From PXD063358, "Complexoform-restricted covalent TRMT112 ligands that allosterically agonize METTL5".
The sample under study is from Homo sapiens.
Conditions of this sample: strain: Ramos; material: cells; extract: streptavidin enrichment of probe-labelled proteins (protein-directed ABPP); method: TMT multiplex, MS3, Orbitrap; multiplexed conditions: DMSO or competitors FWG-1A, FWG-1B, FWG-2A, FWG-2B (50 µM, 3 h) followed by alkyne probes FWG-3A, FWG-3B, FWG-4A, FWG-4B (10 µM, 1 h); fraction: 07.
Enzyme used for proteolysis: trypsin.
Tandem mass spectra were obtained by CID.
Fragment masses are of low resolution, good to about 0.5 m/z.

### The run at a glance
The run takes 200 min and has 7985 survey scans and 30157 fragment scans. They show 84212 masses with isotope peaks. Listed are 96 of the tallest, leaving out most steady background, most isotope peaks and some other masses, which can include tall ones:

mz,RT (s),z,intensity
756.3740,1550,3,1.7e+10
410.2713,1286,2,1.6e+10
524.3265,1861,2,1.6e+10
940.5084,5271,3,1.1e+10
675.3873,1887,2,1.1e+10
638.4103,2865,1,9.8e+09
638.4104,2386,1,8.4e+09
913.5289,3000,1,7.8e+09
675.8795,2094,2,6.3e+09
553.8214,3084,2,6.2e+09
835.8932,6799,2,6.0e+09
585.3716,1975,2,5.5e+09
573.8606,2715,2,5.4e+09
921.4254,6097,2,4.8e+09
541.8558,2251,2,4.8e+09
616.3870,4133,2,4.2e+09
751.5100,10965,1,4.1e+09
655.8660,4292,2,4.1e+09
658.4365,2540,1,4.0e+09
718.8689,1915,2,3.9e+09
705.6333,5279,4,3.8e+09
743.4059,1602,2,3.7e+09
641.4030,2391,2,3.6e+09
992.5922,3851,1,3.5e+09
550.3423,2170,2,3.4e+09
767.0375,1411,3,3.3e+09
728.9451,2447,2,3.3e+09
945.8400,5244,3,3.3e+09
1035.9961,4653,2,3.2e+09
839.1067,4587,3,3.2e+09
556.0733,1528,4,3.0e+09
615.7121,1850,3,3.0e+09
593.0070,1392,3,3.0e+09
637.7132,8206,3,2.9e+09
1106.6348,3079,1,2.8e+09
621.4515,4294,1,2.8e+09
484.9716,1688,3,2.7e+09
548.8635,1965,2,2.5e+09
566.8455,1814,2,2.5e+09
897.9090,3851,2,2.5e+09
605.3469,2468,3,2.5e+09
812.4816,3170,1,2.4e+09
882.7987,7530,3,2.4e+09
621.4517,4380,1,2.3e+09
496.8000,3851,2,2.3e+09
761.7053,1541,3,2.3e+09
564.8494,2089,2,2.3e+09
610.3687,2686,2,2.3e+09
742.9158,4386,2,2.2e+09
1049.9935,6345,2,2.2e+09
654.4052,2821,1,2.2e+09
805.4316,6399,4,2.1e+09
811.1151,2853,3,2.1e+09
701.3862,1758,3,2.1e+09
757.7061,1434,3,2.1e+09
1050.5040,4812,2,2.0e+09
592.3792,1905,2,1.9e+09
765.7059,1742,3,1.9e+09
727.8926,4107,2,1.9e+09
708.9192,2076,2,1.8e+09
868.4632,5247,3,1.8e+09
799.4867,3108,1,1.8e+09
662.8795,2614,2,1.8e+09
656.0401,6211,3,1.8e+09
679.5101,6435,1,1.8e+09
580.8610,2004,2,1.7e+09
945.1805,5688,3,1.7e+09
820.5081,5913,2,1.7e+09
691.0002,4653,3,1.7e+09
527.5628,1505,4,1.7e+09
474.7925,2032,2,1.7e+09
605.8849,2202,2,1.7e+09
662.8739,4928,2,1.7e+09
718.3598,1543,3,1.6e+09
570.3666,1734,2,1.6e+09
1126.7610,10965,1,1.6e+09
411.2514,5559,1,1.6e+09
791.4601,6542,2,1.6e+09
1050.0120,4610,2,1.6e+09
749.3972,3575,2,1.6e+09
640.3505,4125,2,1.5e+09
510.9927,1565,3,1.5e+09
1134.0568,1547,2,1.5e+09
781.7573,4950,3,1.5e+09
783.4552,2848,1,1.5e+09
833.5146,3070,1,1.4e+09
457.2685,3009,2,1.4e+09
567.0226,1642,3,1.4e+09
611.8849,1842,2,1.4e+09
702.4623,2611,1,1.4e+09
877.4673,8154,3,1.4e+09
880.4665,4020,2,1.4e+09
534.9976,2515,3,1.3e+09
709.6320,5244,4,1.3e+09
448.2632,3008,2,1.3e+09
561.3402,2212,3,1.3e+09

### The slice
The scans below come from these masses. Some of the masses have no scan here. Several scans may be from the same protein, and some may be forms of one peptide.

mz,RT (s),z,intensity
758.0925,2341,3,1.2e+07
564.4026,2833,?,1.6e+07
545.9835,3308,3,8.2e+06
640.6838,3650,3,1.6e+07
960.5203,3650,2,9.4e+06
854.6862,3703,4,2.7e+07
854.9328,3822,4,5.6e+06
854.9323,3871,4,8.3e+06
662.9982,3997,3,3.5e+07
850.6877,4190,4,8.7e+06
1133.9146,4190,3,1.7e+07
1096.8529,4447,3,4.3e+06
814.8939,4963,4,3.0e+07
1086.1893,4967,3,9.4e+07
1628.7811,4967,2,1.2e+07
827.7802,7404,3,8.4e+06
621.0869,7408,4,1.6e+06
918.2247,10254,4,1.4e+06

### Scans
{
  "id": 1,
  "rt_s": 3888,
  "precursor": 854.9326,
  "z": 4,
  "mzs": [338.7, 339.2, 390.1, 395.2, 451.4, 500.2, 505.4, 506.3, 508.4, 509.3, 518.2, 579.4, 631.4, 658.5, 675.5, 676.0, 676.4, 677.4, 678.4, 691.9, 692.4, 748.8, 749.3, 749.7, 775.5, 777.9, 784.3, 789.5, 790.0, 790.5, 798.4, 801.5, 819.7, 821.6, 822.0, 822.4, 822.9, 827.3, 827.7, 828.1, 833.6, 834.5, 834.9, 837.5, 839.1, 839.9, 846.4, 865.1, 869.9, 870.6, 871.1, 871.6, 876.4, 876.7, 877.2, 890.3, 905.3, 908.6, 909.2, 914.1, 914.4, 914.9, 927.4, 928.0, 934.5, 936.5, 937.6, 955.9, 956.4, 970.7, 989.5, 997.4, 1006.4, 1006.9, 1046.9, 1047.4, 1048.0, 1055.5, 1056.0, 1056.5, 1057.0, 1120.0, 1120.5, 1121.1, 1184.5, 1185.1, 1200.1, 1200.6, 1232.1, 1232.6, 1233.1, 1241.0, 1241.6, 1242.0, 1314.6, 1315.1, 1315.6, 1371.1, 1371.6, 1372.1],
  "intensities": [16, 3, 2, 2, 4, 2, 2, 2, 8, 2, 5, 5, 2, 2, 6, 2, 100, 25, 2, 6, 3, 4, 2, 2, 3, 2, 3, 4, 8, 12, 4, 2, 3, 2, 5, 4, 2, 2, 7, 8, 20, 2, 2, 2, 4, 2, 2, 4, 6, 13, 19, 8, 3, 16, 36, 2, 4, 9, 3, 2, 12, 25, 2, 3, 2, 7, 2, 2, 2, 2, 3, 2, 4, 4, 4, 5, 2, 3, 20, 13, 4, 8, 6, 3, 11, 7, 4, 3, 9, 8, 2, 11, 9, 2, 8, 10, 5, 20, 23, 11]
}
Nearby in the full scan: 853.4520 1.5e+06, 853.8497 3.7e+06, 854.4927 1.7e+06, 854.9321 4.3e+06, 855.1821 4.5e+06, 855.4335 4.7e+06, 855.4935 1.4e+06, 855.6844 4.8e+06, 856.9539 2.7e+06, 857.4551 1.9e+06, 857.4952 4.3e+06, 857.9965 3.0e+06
Ion assignments: 338.7 = y4²⁺; 451.4 = y1; 508.4 = y2; 509.3 = y2 isotope; 579.4 = y3; 676.4 = y4; 677.4 = y4 isotope; 789.5 = y5; 798.4 = b6; 870.6 = b15²⁺; 936.5 = y6; 937.6 = y6 isotope; 1006.4 = b18²⁺; 1056.0 = b19²⁺; 1120.0 = b20²⁺; 1184.5 = b21²⁺; 1232.1 = b22-H2O²⁺; 1241.0 = b22²⁺; 1315.1 = b23²⁺; 1371.6 = b24²⁺
Sequence: [+304.2071]-GGPPGQFHDNAN[+0.9840]GGQNGTVQEIM[+15.9949]IPAGK[+304.2071] (prob. 50%); or [+304.2071]-GGPPGQFHDNANGGQN[+0.9840]GTVQEIM[+15.9949]IPAGK[+304.2071] (prob. 35%); or [+304.2071]-GGPPGQFHDN[+0.9840]ANGGQNGTVQEIM[+15.9949]IPAGK[+304.2071] (prob. 5%)
The doubt is over which residue is modified.
Protein: Far upstream element-binding protein 2 (KHSRP, Q92945)

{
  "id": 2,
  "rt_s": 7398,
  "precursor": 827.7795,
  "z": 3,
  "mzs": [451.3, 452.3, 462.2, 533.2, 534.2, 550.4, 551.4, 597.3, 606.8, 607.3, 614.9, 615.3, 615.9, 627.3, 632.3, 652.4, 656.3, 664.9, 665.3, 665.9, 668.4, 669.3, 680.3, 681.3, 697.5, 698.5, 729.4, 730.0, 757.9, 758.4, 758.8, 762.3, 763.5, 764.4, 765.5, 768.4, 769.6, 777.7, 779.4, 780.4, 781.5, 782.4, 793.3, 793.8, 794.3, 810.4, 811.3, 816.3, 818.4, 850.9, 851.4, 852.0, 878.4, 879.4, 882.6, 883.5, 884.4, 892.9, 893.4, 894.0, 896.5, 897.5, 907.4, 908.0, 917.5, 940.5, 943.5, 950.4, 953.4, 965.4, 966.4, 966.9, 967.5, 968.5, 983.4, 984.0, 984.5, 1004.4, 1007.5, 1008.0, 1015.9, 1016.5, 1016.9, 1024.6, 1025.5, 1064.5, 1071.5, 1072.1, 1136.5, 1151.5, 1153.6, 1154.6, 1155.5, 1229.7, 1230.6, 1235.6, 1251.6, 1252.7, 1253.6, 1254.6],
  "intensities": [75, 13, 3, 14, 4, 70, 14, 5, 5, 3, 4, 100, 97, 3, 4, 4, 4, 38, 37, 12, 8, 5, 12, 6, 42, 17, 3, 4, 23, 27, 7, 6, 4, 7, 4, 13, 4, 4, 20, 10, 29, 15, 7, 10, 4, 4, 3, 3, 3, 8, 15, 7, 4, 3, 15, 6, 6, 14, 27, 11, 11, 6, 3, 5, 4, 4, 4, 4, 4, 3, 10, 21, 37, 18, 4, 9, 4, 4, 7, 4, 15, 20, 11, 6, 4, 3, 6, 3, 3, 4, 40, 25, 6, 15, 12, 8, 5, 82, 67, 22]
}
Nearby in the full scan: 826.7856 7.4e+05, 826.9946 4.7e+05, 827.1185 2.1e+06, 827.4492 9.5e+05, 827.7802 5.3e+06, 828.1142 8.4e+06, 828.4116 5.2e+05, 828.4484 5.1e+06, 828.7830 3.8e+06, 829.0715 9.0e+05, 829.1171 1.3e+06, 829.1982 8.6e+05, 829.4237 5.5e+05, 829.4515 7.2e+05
Ion assignments: 451.3 = y1; 550.4 = y2; 551.4 = y2 isotope; 597.3 = b5; 615.3 = y8²⁺; 664.9 = y9²⁺; 668.4 = b6; 697.5 = y3; 698.5 = y3 isotope; 729.4 = y10²⁺; 758.4 = y11²⁺; 764.4 = b7-NH3; 765.5 = b7-NH3 isotope; 768.4 = y4; 769.6 = y4 isotope; 781.5 = b7; 782.4 = b7 isotope; 793.8 = y12²⁺; 851.4 = y13²⁺; 882.6 = y5; 883.5 = y5 isotope; 893.4 = b17²⁺; 896.5 = b8; 897.5 = b8 isotope; 966.9 = b18²⁺; 967.5 = b9; 968.5 = b9 isotope; 1016.5 = b19²⁺; 1024.6 = b10; 1025.5 = b10 isotope; 1153.6 = b11; 1154.6 = b11 isotope; 1229.7 = y8; 1230.6 = y8 isotope; 1252.7 = b12; 1253.6 = b12 isotope
Sequence: NIIQQAIDAGEVPSYNAFVK[+304.2071] (prob. 99%)
Protein: DnaJ homolog subfamily C member 9 (DNAJC9, Q8WXX5)

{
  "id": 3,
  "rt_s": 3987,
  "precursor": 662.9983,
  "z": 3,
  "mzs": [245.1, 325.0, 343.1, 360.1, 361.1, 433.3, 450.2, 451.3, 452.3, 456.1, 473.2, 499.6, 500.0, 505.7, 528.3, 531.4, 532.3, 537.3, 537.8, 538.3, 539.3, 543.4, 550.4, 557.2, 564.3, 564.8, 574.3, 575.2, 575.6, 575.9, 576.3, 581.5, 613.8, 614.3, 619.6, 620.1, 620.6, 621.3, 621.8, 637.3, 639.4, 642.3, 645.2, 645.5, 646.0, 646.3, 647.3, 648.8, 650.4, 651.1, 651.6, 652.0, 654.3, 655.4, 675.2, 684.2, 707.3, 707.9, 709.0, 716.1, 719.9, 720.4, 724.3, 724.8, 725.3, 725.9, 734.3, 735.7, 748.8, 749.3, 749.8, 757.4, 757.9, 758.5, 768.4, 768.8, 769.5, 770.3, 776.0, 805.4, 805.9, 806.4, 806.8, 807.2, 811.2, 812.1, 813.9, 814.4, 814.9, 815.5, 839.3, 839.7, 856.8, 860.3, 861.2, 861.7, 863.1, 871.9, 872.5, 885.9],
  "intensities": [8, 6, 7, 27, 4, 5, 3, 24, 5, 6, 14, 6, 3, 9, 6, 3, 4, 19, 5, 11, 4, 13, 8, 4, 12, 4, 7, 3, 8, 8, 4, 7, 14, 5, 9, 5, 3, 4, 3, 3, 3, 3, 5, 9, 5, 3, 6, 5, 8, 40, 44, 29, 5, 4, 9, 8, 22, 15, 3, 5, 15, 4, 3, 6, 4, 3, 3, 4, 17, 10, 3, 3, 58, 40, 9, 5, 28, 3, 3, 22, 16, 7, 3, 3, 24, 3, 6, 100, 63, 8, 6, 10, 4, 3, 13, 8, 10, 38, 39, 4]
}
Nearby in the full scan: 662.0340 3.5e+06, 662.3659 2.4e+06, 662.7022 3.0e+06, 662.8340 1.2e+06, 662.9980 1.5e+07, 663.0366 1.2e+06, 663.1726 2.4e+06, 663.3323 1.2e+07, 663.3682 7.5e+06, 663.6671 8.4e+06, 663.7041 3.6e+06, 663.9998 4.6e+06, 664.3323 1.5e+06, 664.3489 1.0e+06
Ion assignments: none made
Sequence: unassigned

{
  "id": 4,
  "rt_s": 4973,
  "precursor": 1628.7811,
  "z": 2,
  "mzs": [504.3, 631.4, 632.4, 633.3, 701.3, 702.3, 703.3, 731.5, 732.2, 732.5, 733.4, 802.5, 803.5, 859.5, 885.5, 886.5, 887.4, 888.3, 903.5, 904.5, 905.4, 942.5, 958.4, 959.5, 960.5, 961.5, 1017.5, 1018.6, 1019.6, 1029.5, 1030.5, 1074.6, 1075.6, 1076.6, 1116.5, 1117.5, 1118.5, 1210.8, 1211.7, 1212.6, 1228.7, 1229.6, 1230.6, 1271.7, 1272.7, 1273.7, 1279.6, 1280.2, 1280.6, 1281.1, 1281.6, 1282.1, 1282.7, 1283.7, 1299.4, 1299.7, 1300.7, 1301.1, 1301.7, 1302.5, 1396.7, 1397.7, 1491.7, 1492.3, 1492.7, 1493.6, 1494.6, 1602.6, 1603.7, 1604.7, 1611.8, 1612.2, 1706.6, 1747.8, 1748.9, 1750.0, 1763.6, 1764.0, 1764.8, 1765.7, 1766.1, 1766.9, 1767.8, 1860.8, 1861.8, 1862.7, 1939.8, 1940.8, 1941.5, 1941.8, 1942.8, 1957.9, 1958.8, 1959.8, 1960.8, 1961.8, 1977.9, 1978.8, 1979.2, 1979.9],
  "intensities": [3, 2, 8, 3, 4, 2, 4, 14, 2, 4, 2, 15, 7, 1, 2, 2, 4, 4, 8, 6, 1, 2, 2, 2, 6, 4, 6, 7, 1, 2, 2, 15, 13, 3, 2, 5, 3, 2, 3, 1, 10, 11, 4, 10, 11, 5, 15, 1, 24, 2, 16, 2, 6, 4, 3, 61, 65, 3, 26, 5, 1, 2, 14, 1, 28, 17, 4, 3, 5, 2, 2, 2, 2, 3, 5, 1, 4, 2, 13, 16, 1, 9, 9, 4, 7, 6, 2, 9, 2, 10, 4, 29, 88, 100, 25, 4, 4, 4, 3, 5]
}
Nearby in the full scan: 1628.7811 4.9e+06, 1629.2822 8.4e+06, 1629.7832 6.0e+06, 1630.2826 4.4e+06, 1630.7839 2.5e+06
Ion assignments: 504.3 = b2; 632.4 = b3; 633.3 = b3 isotope; 701.3 = y5; 702.3 = y5 isotope; 731.5 = b4; 802.5 = b5; 803.5 = b5 isotope; 885.5 = b6-H2O; 886.5 = b6-NH3; 887.4 = y6; 903.5 = b6; 942.5 = b7-H2O; 958.4 = y7; 960.5 = b7; 961.5 = b7 isotope; 1017.5 = b8; 1029.5 = y8; 1074.6 = b9; 1116.5 = y9; 1210.8 = b11-H2O; 1211.7 = b11-NH3; 1212.6 = b11-NH3 isotope; 1228.7 = b11; 1271.7 = a12; 1279.6 = y10; 1299.7 = b12; 1491.7 = y12; 1747.8 = b17-H2O; 1748.9 = b17-NH3; 1750.0 = b17-NH3 isotope; 1860.8 = y16; 1940.8 = y17-NH3; 1957.9 = y17; 1977.9 = b19; 1978.8 = b19 isotope
Sequence: [+304.2071]-QAQVATGGGPGAPPGSQPDYSAAWAEYYR (prob. 99%)
Protein: Far upstream element-binding protein 2 (KHSRP, Q92945)

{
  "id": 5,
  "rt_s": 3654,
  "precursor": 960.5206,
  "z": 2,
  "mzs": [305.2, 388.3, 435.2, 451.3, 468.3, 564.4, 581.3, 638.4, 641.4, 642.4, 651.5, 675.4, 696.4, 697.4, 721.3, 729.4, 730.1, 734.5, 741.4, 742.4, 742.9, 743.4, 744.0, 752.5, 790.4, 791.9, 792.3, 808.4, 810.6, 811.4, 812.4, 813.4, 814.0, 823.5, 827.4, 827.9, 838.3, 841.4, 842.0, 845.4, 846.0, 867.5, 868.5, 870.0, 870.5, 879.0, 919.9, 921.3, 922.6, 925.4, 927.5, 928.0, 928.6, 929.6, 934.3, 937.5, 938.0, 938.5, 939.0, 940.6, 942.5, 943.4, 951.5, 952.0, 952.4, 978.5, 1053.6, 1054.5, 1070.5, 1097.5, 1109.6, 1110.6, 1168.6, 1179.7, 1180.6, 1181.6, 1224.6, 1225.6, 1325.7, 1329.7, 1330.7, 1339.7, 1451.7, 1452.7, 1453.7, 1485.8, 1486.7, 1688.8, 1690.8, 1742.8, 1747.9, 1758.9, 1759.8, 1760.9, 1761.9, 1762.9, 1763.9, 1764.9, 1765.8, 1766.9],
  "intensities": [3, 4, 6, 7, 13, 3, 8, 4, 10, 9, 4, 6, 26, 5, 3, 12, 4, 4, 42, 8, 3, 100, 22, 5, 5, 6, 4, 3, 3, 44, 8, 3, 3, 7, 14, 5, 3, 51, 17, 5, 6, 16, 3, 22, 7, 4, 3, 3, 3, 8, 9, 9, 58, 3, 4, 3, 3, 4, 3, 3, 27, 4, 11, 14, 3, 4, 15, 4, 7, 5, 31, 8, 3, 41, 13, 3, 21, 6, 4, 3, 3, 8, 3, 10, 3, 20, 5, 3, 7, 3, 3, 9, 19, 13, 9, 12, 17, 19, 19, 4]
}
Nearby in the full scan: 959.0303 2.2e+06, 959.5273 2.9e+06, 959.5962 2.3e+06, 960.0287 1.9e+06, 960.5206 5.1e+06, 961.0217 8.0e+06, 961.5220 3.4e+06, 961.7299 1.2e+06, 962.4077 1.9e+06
Ion assignments: 451.3 = y1; 564.4 = y2; 581.3 = y8-H2O²⁺; 651.5 = y3; 734.5 = y4-H2O; 741.4 = b4; 742.4 = b4 isotope; 752.5 = y4; 810.6 = a5; 823.5 = y5; 838.3 = b5; 922.6 = y6; 951.5 = prec-H2O²⁺; 1097.5 = b7; 1168.6 = b8; 1179.7 = y8; 1180.6 = y8 isotope; 1451.7 = b11-H2O
Sequence: [+304.2071]-GYTDPC[+57.0215]VATSLK[+304.2071] (prob. 90%)
Protein: Hematopoietic SH2 domain-containing protein (HSH2D, Q96JZ2)

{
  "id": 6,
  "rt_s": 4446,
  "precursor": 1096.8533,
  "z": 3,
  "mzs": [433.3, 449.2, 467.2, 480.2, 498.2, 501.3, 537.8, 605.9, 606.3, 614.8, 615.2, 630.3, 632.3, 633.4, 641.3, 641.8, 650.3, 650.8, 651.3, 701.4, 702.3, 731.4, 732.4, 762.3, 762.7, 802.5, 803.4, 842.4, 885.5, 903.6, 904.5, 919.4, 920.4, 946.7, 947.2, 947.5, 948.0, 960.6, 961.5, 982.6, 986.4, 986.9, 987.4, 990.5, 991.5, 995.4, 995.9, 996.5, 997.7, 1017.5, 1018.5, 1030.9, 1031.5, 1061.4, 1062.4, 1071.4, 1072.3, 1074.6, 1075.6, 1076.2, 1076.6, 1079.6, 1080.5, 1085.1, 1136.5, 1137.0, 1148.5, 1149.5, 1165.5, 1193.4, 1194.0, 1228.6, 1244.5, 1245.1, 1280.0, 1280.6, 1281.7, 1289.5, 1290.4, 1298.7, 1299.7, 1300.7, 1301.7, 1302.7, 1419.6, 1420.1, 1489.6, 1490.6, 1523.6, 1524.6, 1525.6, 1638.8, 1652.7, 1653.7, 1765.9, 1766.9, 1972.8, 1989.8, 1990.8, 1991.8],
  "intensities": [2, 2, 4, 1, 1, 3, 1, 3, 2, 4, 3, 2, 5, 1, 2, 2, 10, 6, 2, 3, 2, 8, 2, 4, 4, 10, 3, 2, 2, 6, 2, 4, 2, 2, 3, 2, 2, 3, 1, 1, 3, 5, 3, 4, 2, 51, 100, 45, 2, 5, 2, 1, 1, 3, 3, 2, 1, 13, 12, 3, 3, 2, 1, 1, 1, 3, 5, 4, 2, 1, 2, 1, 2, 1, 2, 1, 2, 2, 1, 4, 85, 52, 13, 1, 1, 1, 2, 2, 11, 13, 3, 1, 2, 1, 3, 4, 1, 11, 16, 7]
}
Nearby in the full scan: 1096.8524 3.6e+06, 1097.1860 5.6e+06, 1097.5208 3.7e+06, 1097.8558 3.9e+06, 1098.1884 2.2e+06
Relative to scan 4, this peptide measures about 31.99 Da heavier. The peaks in common include scan 4's b4, b5, b6, b7, b8, b9, b12 and y5. Moved by the same mass: scan 4's y6 to 919.4, y7 to 990.5, y8 to 1061.4, y9 to 1148.5, y12 to 1523.6.
Ion assignments: 501.3 = y3; 632.3 = b3; 633.4 = b3 isotope; 650.3 = b12²⁺; 701.4 = y5; 731.4 = b4; 732.4 = b4 isotope; 762.3 = y12²⁺; 802.5 = b5; 803.4 = b5 isotope; 903.6 = b6; 904.5 = b6 isotope; 919.4 = y6; 920.4 = y6 isotope; 947.2 = y16²⁺; 960.6 = b7; 961.5 = b7 isotope; 986.4 = y17-H2O²⁺; 990.5 = y7; 991.5 = y7 isotope; 995.9 = y17²⁺; 1017.5 = b8; 1018.5 = b8 isotope; 1061.4 = y8; 1074.6 = b9; 1075.6 = b9 isotope; 1148.5 = y9; 1149.5 = y9 isotope; 1194.0 = y23²⁺; 1244.5 = y24²⁺; 1299.7 = b12; 1300.7 = b12 isotope; 1523.6 = y12; 1524.6 = y12 isotope; 1765.9 = b17; 1989.8 = y17; 1990.8 = y17 isotope
Sequence: [+304.2071]-QAQVATGGGPGAPPGSQPDYSAAW[+31.9898]AEYYR (prob. 90%)
Protein: Far upstream element-binding protein 2 (KHSRP, Q92945)

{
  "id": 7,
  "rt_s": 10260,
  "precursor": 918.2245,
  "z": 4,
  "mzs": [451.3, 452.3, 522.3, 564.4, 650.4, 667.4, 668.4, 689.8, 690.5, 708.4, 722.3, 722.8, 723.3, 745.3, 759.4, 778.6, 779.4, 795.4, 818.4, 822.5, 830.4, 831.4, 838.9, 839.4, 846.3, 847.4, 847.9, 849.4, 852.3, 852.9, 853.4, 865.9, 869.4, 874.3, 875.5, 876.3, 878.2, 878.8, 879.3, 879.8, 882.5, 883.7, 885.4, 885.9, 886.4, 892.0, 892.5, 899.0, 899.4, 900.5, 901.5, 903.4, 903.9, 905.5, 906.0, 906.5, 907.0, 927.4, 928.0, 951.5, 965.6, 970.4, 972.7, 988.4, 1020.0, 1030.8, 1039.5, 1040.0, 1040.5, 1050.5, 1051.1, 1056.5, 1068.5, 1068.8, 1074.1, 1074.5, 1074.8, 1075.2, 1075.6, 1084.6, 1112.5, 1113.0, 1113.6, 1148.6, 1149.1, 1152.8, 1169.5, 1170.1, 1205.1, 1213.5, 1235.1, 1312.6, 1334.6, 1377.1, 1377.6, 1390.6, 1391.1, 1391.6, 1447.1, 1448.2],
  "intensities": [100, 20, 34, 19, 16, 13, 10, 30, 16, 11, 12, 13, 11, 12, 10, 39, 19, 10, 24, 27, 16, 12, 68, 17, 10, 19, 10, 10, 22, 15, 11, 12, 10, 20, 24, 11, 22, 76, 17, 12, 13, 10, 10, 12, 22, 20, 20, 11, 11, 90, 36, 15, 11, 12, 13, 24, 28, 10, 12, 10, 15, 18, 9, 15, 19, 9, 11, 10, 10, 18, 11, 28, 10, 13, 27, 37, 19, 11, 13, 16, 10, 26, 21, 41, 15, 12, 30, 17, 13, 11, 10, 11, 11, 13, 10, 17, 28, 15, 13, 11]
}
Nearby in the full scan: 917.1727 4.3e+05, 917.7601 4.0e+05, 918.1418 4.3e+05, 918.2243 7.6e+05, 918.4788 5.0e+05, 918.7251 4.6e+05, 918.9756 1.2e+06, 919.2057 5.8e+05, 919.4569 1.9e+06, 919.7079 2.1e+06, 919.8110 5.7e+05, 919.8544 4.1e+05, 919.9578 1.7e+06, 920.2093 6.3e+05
Ion assignments: 451.3 = y1; 452.3 = y1 isotope; 522.3 = y2; 650.4 = y3; 778.6 = y4; 875.5 = b5; 876.3 = b5 isotope; 1169.5 = b16²⁺
Sequence: [+304.2071]-ELAEQYEM[+15.9949]EIFDYELLSQNLIQQAK[+304.2071] (prob. 90%)
Protein: Dedicator of cytokinesis protein 2 (DOCK2, Q92608)

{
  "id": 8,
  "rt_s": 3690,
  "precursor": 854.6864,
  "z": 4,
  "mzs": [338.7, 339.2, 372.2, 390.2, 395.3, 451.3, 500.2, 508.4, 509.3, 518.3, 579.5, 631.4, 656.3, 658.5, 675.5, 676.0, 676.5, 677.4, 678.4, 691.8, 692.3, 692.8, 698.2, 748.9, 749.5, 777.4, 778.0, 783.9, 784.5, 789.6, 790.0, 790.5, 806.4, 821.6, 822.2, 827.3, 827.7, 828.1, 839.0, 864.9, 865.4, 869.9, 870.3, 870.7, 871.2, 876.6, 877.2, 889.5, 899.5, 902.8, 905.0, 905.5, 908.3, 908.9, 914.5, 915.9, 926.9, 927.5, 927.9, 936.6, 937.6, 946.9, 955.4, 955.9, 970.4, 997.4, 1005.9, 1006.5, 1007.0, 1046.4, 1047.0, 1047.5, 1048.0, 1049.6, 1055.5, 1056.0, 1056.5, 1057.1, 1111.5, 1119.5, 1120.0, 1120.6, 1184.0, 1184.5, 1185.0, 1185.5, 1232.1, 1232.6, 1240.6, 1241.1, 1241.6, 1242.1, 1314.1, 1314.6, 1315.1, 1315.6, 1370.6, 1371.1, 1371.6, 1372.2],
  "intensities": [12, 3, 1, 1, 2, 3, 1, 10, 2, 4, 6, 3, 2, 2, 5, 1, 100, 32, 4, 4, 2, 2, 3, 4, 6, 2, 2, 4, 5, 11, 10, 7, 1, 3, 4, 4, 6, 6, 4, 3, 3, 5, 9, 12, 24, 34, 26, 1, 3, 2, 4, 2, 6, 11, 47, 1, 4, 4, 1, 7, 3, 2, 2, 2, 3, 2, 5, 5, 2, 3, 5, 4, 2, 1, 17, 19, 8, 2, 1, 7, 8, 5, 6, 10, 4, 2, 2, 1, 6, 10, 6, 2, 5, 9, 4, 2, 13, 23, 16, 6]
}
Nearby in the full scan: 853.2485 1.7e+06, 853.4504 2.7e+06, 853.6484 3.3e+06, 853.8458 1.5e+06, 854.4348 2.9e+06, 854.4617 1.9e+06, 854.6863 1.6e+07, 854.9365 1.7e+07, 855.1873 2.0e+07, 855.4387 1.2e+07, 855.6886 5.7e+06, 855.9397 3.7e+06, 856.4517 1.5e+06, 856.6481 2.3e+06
Ion assignments: 338.7 = y4²⁺; 395.3 = y5²⁺; 451.3 = y1; 508.4 = y2; 509.3 = y2 isotope; 579.5 = y3; 658.5 = y4-H2O; 676.5 = y4; 677.4 = y4 isotope; 748.9 = b12²⁺; 789.6 = y5; 870.3 = b15²⁺; 926.9 = b16²⁺; 936.6 = y6; 937.6 = y6 isotope; 1056.0 = b19²⁺; 1120.0 = b20²⁺; 1184.5 = b21²⁺; 1241.1 = b22²⁺; 1314.6 = b23²⁺; 1371.1 = b24²⁺
Sequence: [+304.2071]-GGPPGQFHDNANGGQNGTVQEIM[+15.9949]IPAGK[+304.2071] (prob. 99%)
Protein: Far upstream element-binding protein 2 (KHSRP, Q92945)

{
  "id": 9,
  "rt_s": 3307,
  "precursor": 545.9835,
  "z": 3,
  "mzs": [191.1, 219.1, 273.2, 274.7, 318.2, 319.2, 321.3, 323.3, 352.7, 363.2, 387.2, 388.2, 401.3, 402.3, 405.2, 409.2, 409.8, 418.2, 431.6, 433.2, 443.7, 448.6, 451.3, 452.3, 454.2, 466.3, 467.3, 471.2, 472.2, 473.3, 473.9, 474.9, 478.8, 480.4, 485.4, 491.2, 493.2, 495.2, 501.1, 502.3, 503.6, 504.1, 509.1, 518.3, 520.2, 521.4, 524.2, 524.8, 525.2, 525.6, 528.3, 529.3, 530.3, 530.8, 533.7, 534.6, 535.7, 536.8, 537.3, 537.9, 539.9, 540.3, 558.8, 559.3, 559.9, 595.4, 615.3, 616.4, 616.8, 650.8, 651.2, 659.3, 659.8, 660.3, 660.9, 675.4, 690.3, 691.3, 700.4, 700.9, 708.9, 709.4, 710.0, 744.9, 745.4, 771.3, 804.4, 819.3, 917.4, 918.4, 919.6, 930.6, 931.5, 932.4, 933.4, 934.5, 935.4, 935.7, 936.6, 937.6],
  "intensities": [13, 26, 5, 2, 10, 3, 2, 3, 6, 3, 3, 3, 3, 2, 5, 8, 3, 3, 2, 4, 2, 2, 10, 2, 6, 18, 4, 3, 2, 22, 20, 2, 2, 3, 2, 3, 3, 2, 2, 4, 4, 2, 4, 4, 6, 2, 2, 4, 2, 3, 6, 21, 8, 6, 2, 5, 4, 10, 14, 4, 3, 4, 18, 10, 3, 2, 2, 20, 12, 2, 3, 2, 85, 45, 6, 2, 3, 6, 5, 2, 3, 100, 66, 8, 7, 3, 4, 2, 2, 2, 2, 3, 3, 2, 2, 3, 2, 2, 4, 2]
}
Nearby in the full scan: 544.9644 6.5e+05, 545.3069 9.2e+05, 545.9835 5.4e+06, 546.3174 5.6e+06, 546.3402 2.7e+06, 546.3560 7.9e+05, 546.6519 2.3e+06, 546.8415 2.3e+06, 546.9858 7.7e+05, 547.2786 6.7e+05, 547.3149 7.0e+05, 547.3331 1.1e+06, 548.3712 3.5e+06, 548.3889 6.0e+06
Ion assignments: 191.1 = a2; 219.1 = b2; 318.2 = b3; 405.2 = b4; 451.3 = y1; 452.3 = y1 isotope; 473.3 = y10³⁺; 473.9 = y5²⁺; 520.2 = b5; 521.4 = b5 isotope; 558.8 = y7²⁺; 616.4 = y8²⁺; 659.8 = y9²⁺; 690.3 = b7; 709.4 = y10²⁺; 819.3 = b8
Sequence: FAVSDGLELRPK[+304.2071] (prob. 99%)
Protein: Solute carrier family 25 member 32 (SLC25A32, Q9H2D1)

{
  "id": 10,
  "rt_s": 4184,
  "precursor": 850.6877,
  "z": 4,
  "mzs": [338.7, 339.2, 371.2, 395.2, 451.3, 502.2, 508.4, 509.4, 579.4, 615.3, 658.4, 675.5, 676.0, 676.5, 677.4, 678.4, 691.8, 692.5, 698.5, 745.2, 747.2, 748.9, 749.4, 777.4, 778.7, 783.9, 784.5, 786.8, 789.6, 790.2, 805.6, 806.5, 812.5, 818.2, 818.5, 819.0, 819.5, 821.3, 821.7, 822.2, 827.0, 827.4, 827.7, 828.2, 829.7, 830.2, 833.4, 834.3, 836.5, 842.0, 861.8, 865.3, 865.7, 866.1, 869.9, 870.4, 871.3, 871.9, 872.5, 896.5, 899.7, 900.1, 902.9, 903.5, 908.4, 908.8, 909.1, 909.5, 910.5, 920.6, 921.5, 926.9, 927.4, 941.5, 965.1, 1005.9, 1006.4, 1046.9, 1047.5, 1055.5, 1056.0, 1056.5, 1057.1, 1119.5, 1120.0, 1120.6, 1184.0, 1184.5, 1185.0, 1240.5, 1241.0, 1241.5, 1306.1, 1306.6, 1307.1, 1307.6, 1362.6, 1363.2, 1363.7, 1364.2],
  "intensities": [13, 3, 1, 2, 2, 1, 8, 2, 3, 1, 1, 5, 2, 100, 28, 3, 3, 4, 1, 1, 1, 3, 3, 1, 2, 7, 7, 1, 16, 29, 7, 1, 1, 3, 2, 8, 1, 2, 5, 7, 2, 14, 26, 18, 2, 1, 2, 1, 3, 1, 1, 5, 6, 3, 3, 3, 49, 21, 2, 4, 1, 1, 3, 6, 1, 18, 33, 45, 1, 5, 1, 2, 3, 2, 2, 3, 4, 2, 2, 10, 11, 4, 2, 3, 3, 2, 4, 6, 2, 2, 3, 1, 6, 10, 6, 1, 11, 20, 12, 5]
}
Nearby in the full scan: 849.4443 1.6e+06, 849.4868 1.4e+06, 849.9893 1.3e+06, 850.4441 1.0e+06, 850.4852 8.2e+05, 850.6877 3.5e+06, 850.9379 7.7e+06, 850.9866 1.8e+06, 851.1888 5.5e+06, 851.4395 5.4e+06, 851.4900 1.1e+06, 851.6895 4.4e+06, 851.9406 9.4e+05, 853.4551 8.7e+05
Against scan 8, the neutral mass is about 15.99 Da lighter. Shared peaks include scan 8's b15²⁺, b19²⁺, y1, y2, y3, y4, y4²⁺ and y5. Shifted by that mass, divided by the ion's charge: that scan's b23²⁺ to 1306.6, b24²⁺ to 1363.2, y6 to 920.6.
Ion assignments: 338.7 = y4²⁺; 451.3 = y1; 508.4 = y2; 509.4 = y2 isotope; 579.4 = y3; 676.5 = y4; 677.4 = y4 isotope; 789.6 = y5; 869.9 = b15²⁺; 920.6 = y6; 921.5 = y6 isotope; 1056.0 = b19²⁺; 1306.6 = b23²⁺; 1363.2 = b24²⁺
Sequence: [+304.2071]-GGPPGQFHDNANGGQNGTVQEIMIPAGK[+304.2071] (prob. 99%)
Protein: Far upstream element-binding protein 2 (KHSRP, Q92945)

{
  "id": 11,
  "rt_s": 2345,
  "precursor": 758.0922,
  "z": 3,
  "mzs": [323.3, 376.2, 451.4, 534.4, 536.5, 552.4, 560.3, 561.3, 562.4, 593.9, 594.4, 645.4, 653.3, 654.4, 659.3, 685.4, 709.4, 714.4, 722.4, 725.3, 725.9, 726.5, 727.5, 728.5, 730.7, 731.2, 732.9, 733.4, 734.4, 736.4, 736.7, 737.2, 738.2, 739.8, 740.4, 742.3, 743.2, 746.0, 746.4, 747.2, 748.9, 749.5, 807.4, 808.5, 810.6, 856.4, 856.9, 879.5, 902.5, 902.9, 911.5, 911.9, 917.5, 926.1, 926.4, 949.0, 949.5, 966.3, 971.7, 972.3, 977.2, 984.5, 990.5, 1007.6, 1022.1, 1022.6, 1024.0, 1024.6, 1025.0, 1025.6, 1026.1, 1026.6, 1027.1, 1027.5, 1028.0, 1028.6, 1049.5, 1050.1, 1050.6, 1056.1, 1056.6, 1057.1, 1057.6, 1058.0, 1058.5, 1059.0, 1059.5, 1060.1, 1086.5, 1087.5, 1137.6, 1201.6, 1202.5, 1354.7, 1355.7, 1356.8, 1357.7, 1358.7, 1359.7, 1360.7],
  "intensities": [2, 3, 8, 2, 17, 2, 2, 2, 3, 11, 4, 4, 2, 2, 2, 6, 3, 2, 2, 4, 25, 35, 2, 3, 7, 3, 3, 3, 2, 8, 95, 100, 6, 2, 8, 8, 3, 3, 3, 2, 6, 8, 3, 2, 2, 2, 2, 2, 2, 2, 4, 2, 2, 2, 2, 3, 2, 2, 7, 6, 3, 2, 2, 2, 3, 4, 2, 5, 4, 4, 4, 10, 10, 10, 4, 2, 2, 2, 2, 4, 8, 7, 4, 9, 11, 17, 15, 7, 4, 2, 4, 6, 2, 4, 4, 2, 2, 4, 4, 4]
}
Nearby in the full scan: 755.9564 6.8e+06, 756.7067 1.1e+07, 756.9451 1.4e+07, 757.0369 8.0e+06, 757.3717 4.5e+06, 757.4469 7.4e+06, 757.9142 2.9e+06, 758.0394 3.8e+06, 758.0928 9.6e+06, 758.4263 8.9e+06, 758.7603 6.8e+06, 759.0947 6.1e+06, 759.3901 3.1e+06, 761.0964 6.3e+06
Ion assignments: 376.2 = b1; 451.4 = y1; 534.4 = a3; 536.5 = y4²⁺; 562.4 = b3; 593.9 = y5²⁺; 709.4 = b4; 911.5 = b11²⁺; 1086.5 = b7; 1087.5 = b7 isotope; 1201.6 = b8; 1202.5 = b8 isotope
Sequence: [+304.2071]-ASVM[+15.9949]VYDDTSK[+304.2071]K[+304.2071] (prob. 90%)
Protein: Ena/VASP-like protein (EVL, Q9UI08)

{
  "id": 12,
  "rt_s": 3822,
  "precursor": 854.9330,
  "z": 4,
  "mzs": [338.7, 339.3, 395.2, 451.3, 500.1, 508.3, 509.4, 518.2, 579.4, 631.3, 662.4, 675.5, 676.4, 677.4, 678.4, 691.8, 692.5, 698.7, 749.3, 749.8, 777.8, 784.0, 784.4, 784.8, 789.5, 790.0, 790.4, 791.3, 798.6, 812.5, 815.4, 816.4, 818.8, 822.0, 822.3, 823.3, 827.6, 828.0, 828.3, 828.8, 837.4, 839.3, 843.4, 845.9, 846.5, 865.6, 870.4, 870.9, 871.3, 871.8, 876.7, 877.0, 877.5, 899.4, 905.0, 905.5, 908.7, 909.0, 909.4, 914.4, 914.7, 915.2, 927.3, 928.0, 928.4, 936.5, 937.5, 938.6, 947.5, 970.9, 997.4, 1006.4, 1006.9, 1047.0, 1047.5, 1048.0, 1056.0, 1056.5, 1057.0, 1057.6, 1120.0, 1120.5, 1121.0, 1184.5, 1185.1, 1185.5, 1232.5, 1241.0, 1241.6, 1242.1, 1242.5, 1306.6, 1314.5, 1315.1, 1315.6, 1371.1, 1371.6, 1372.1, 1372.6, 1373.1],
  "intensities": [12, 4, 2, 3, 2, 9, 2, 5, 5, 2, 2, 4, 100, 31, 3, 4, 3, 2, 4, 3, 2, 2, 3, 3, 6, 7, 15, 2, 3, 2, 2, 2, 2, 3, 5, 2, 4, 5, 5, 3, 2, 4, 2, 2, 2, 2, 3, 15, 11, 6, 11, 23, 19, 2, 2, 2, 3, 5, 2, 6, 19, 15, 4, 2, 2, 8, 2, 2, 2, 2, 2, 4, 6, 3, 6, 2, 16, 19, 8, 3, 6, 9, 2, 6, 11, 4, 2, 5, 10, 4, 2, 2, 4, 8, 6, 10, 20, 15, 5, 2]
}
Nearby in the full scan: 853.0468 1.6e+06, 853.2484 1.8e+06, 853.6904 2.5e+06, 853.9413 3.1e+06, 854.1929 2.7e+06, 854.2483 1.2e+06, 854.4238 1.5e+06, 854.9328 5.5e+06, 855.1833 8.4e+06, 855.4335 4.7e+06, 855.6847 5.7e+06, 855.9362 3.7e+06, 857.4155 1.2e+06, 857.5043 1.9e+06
Relative to scan 8, this peptide measures about 0.99 Da heavier. Shared peaks include scan 8's b24²⁺, y1, y2, y3, y4, y4²⁺, y5 and y6.
Ion assignments: 338.7 = y4²⁺; 451.3 = y1; 508.3 = y2; 509.4 = y2 isotope; 579.4 = y3; 676.4 = y4; 677.4 = y4 isotope; 789.5 = y5; 870.9 = b15²⁺; 936.5 = y6; 937.5 = y6 isotope; 1006.4 = b18²⁺; 1056.5 = b19²⁺; 1120.5 = b20²⁺; 1184.5 = b21²⁺; 1241.6 = b22²⁺; 1371.6 = b24²⁺
Sequence: [+304.2071]-GGPPGQFHDNAN[+0.9840]GGQNGTVQEIM[+15.9949]IPAGK[+304.2071] (prob. 80%); or [+304.2071]-GGPPGQFHDN[+0.9840]ANGGQNGTVQEIM[+15.9949]IPAGK[+304.2071] (prob. 10%)
The doubt is over which residue is modified.
Protein: Far upstream element-binding protein 2 (KHSRP, Q92945)

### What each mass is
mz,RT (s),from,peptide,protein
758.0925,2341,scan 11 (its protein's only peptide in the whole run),[+304.2071]-ASVM[+15.9949]VYDDTSK[+304.2071]K[+304.2071],EVL (rests on one peptide)
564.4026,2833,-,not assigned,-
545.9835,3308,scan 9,FAVSDGLELRPK[+304.2071],SLC25A32
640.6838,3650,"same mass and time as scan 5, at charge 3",[+304.2071]-GYTDPC[+57.0215]VATSLK[+304.2071],HSH2D
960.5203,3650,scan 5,[+304.2071]-GYTDPC[+57.0215]VATSLK[+304.2071],HSH2D
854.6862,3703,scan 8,[+304.2071]-GGPPGQFHDNANGGQNGTVQEIM[+15.9949]IPAGK[+304.2071],KHSRP
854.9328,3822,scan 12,[+304.2071]-GGPPGQFHDNAN[+0.9840]GGQNGTVQEIM[+15.9949]IPAGK[+304.2071] (site uncertain),KHSRP
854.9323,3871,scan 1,[+304.2071]-GGPPGQFHDNAN[+0.9840]GGQNGTVQEIM[+15.9949]IPAGK[+304.2071] (site uncertain),KHSRP
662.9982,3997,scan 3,not assigned,-
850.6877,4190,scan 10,[+304.2071]-GGPPGQFHDNANGGQNGTVQEIMIPAGK[+304.2071],KHSRP
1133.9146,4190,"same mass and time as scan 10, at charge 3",[+304.2071]-GGPPGQFHDNANGGQNGTVQEIMIPAGK[+304.2071],KHSRP
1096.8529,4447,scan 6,[+304.2071]-QAQVATGGGPGAPPGSQPDYSAAW[+31.9898]AEYYR,KHSRP
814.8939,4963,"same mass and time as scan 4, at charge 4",[+304.2071]-QAQVATGGGPGAPPGSQPDYSAAWAEYYR,KHSRP
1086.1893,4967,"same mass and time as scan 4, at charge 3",[+304.2071]-QAQVATGGGPGAPPGSQPDYSAAWAEYYR,KHSRP
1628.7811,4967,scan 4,[+304.2071]-QAQVATGGGPGAPPGSQPDYSAAWAEYYR,KHSRP
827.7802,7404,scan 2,NIIQQAIDAGEVPSYNAFVK[+304.2071],DNAJC9
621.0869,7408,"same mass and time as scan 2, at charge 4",NIIQQAIDAGEVPSYNAFVK[+304.2071],DNAJC9
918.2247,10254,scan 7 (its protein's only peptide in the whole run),[+304.2071]-ELAEQYEM[+15.9949]EIFDYELLSQNLIQQAK[+304.2071],DOCK2 (rests on one peptide)

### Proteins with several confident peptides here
- Scans 1, 4, 6, 8, 10 and 12: 2 peptides of Far upstream element-binding protein 2 (KHSRP, Q92945). These scans cover residues 217-244 and 655-683 of its 711 residues.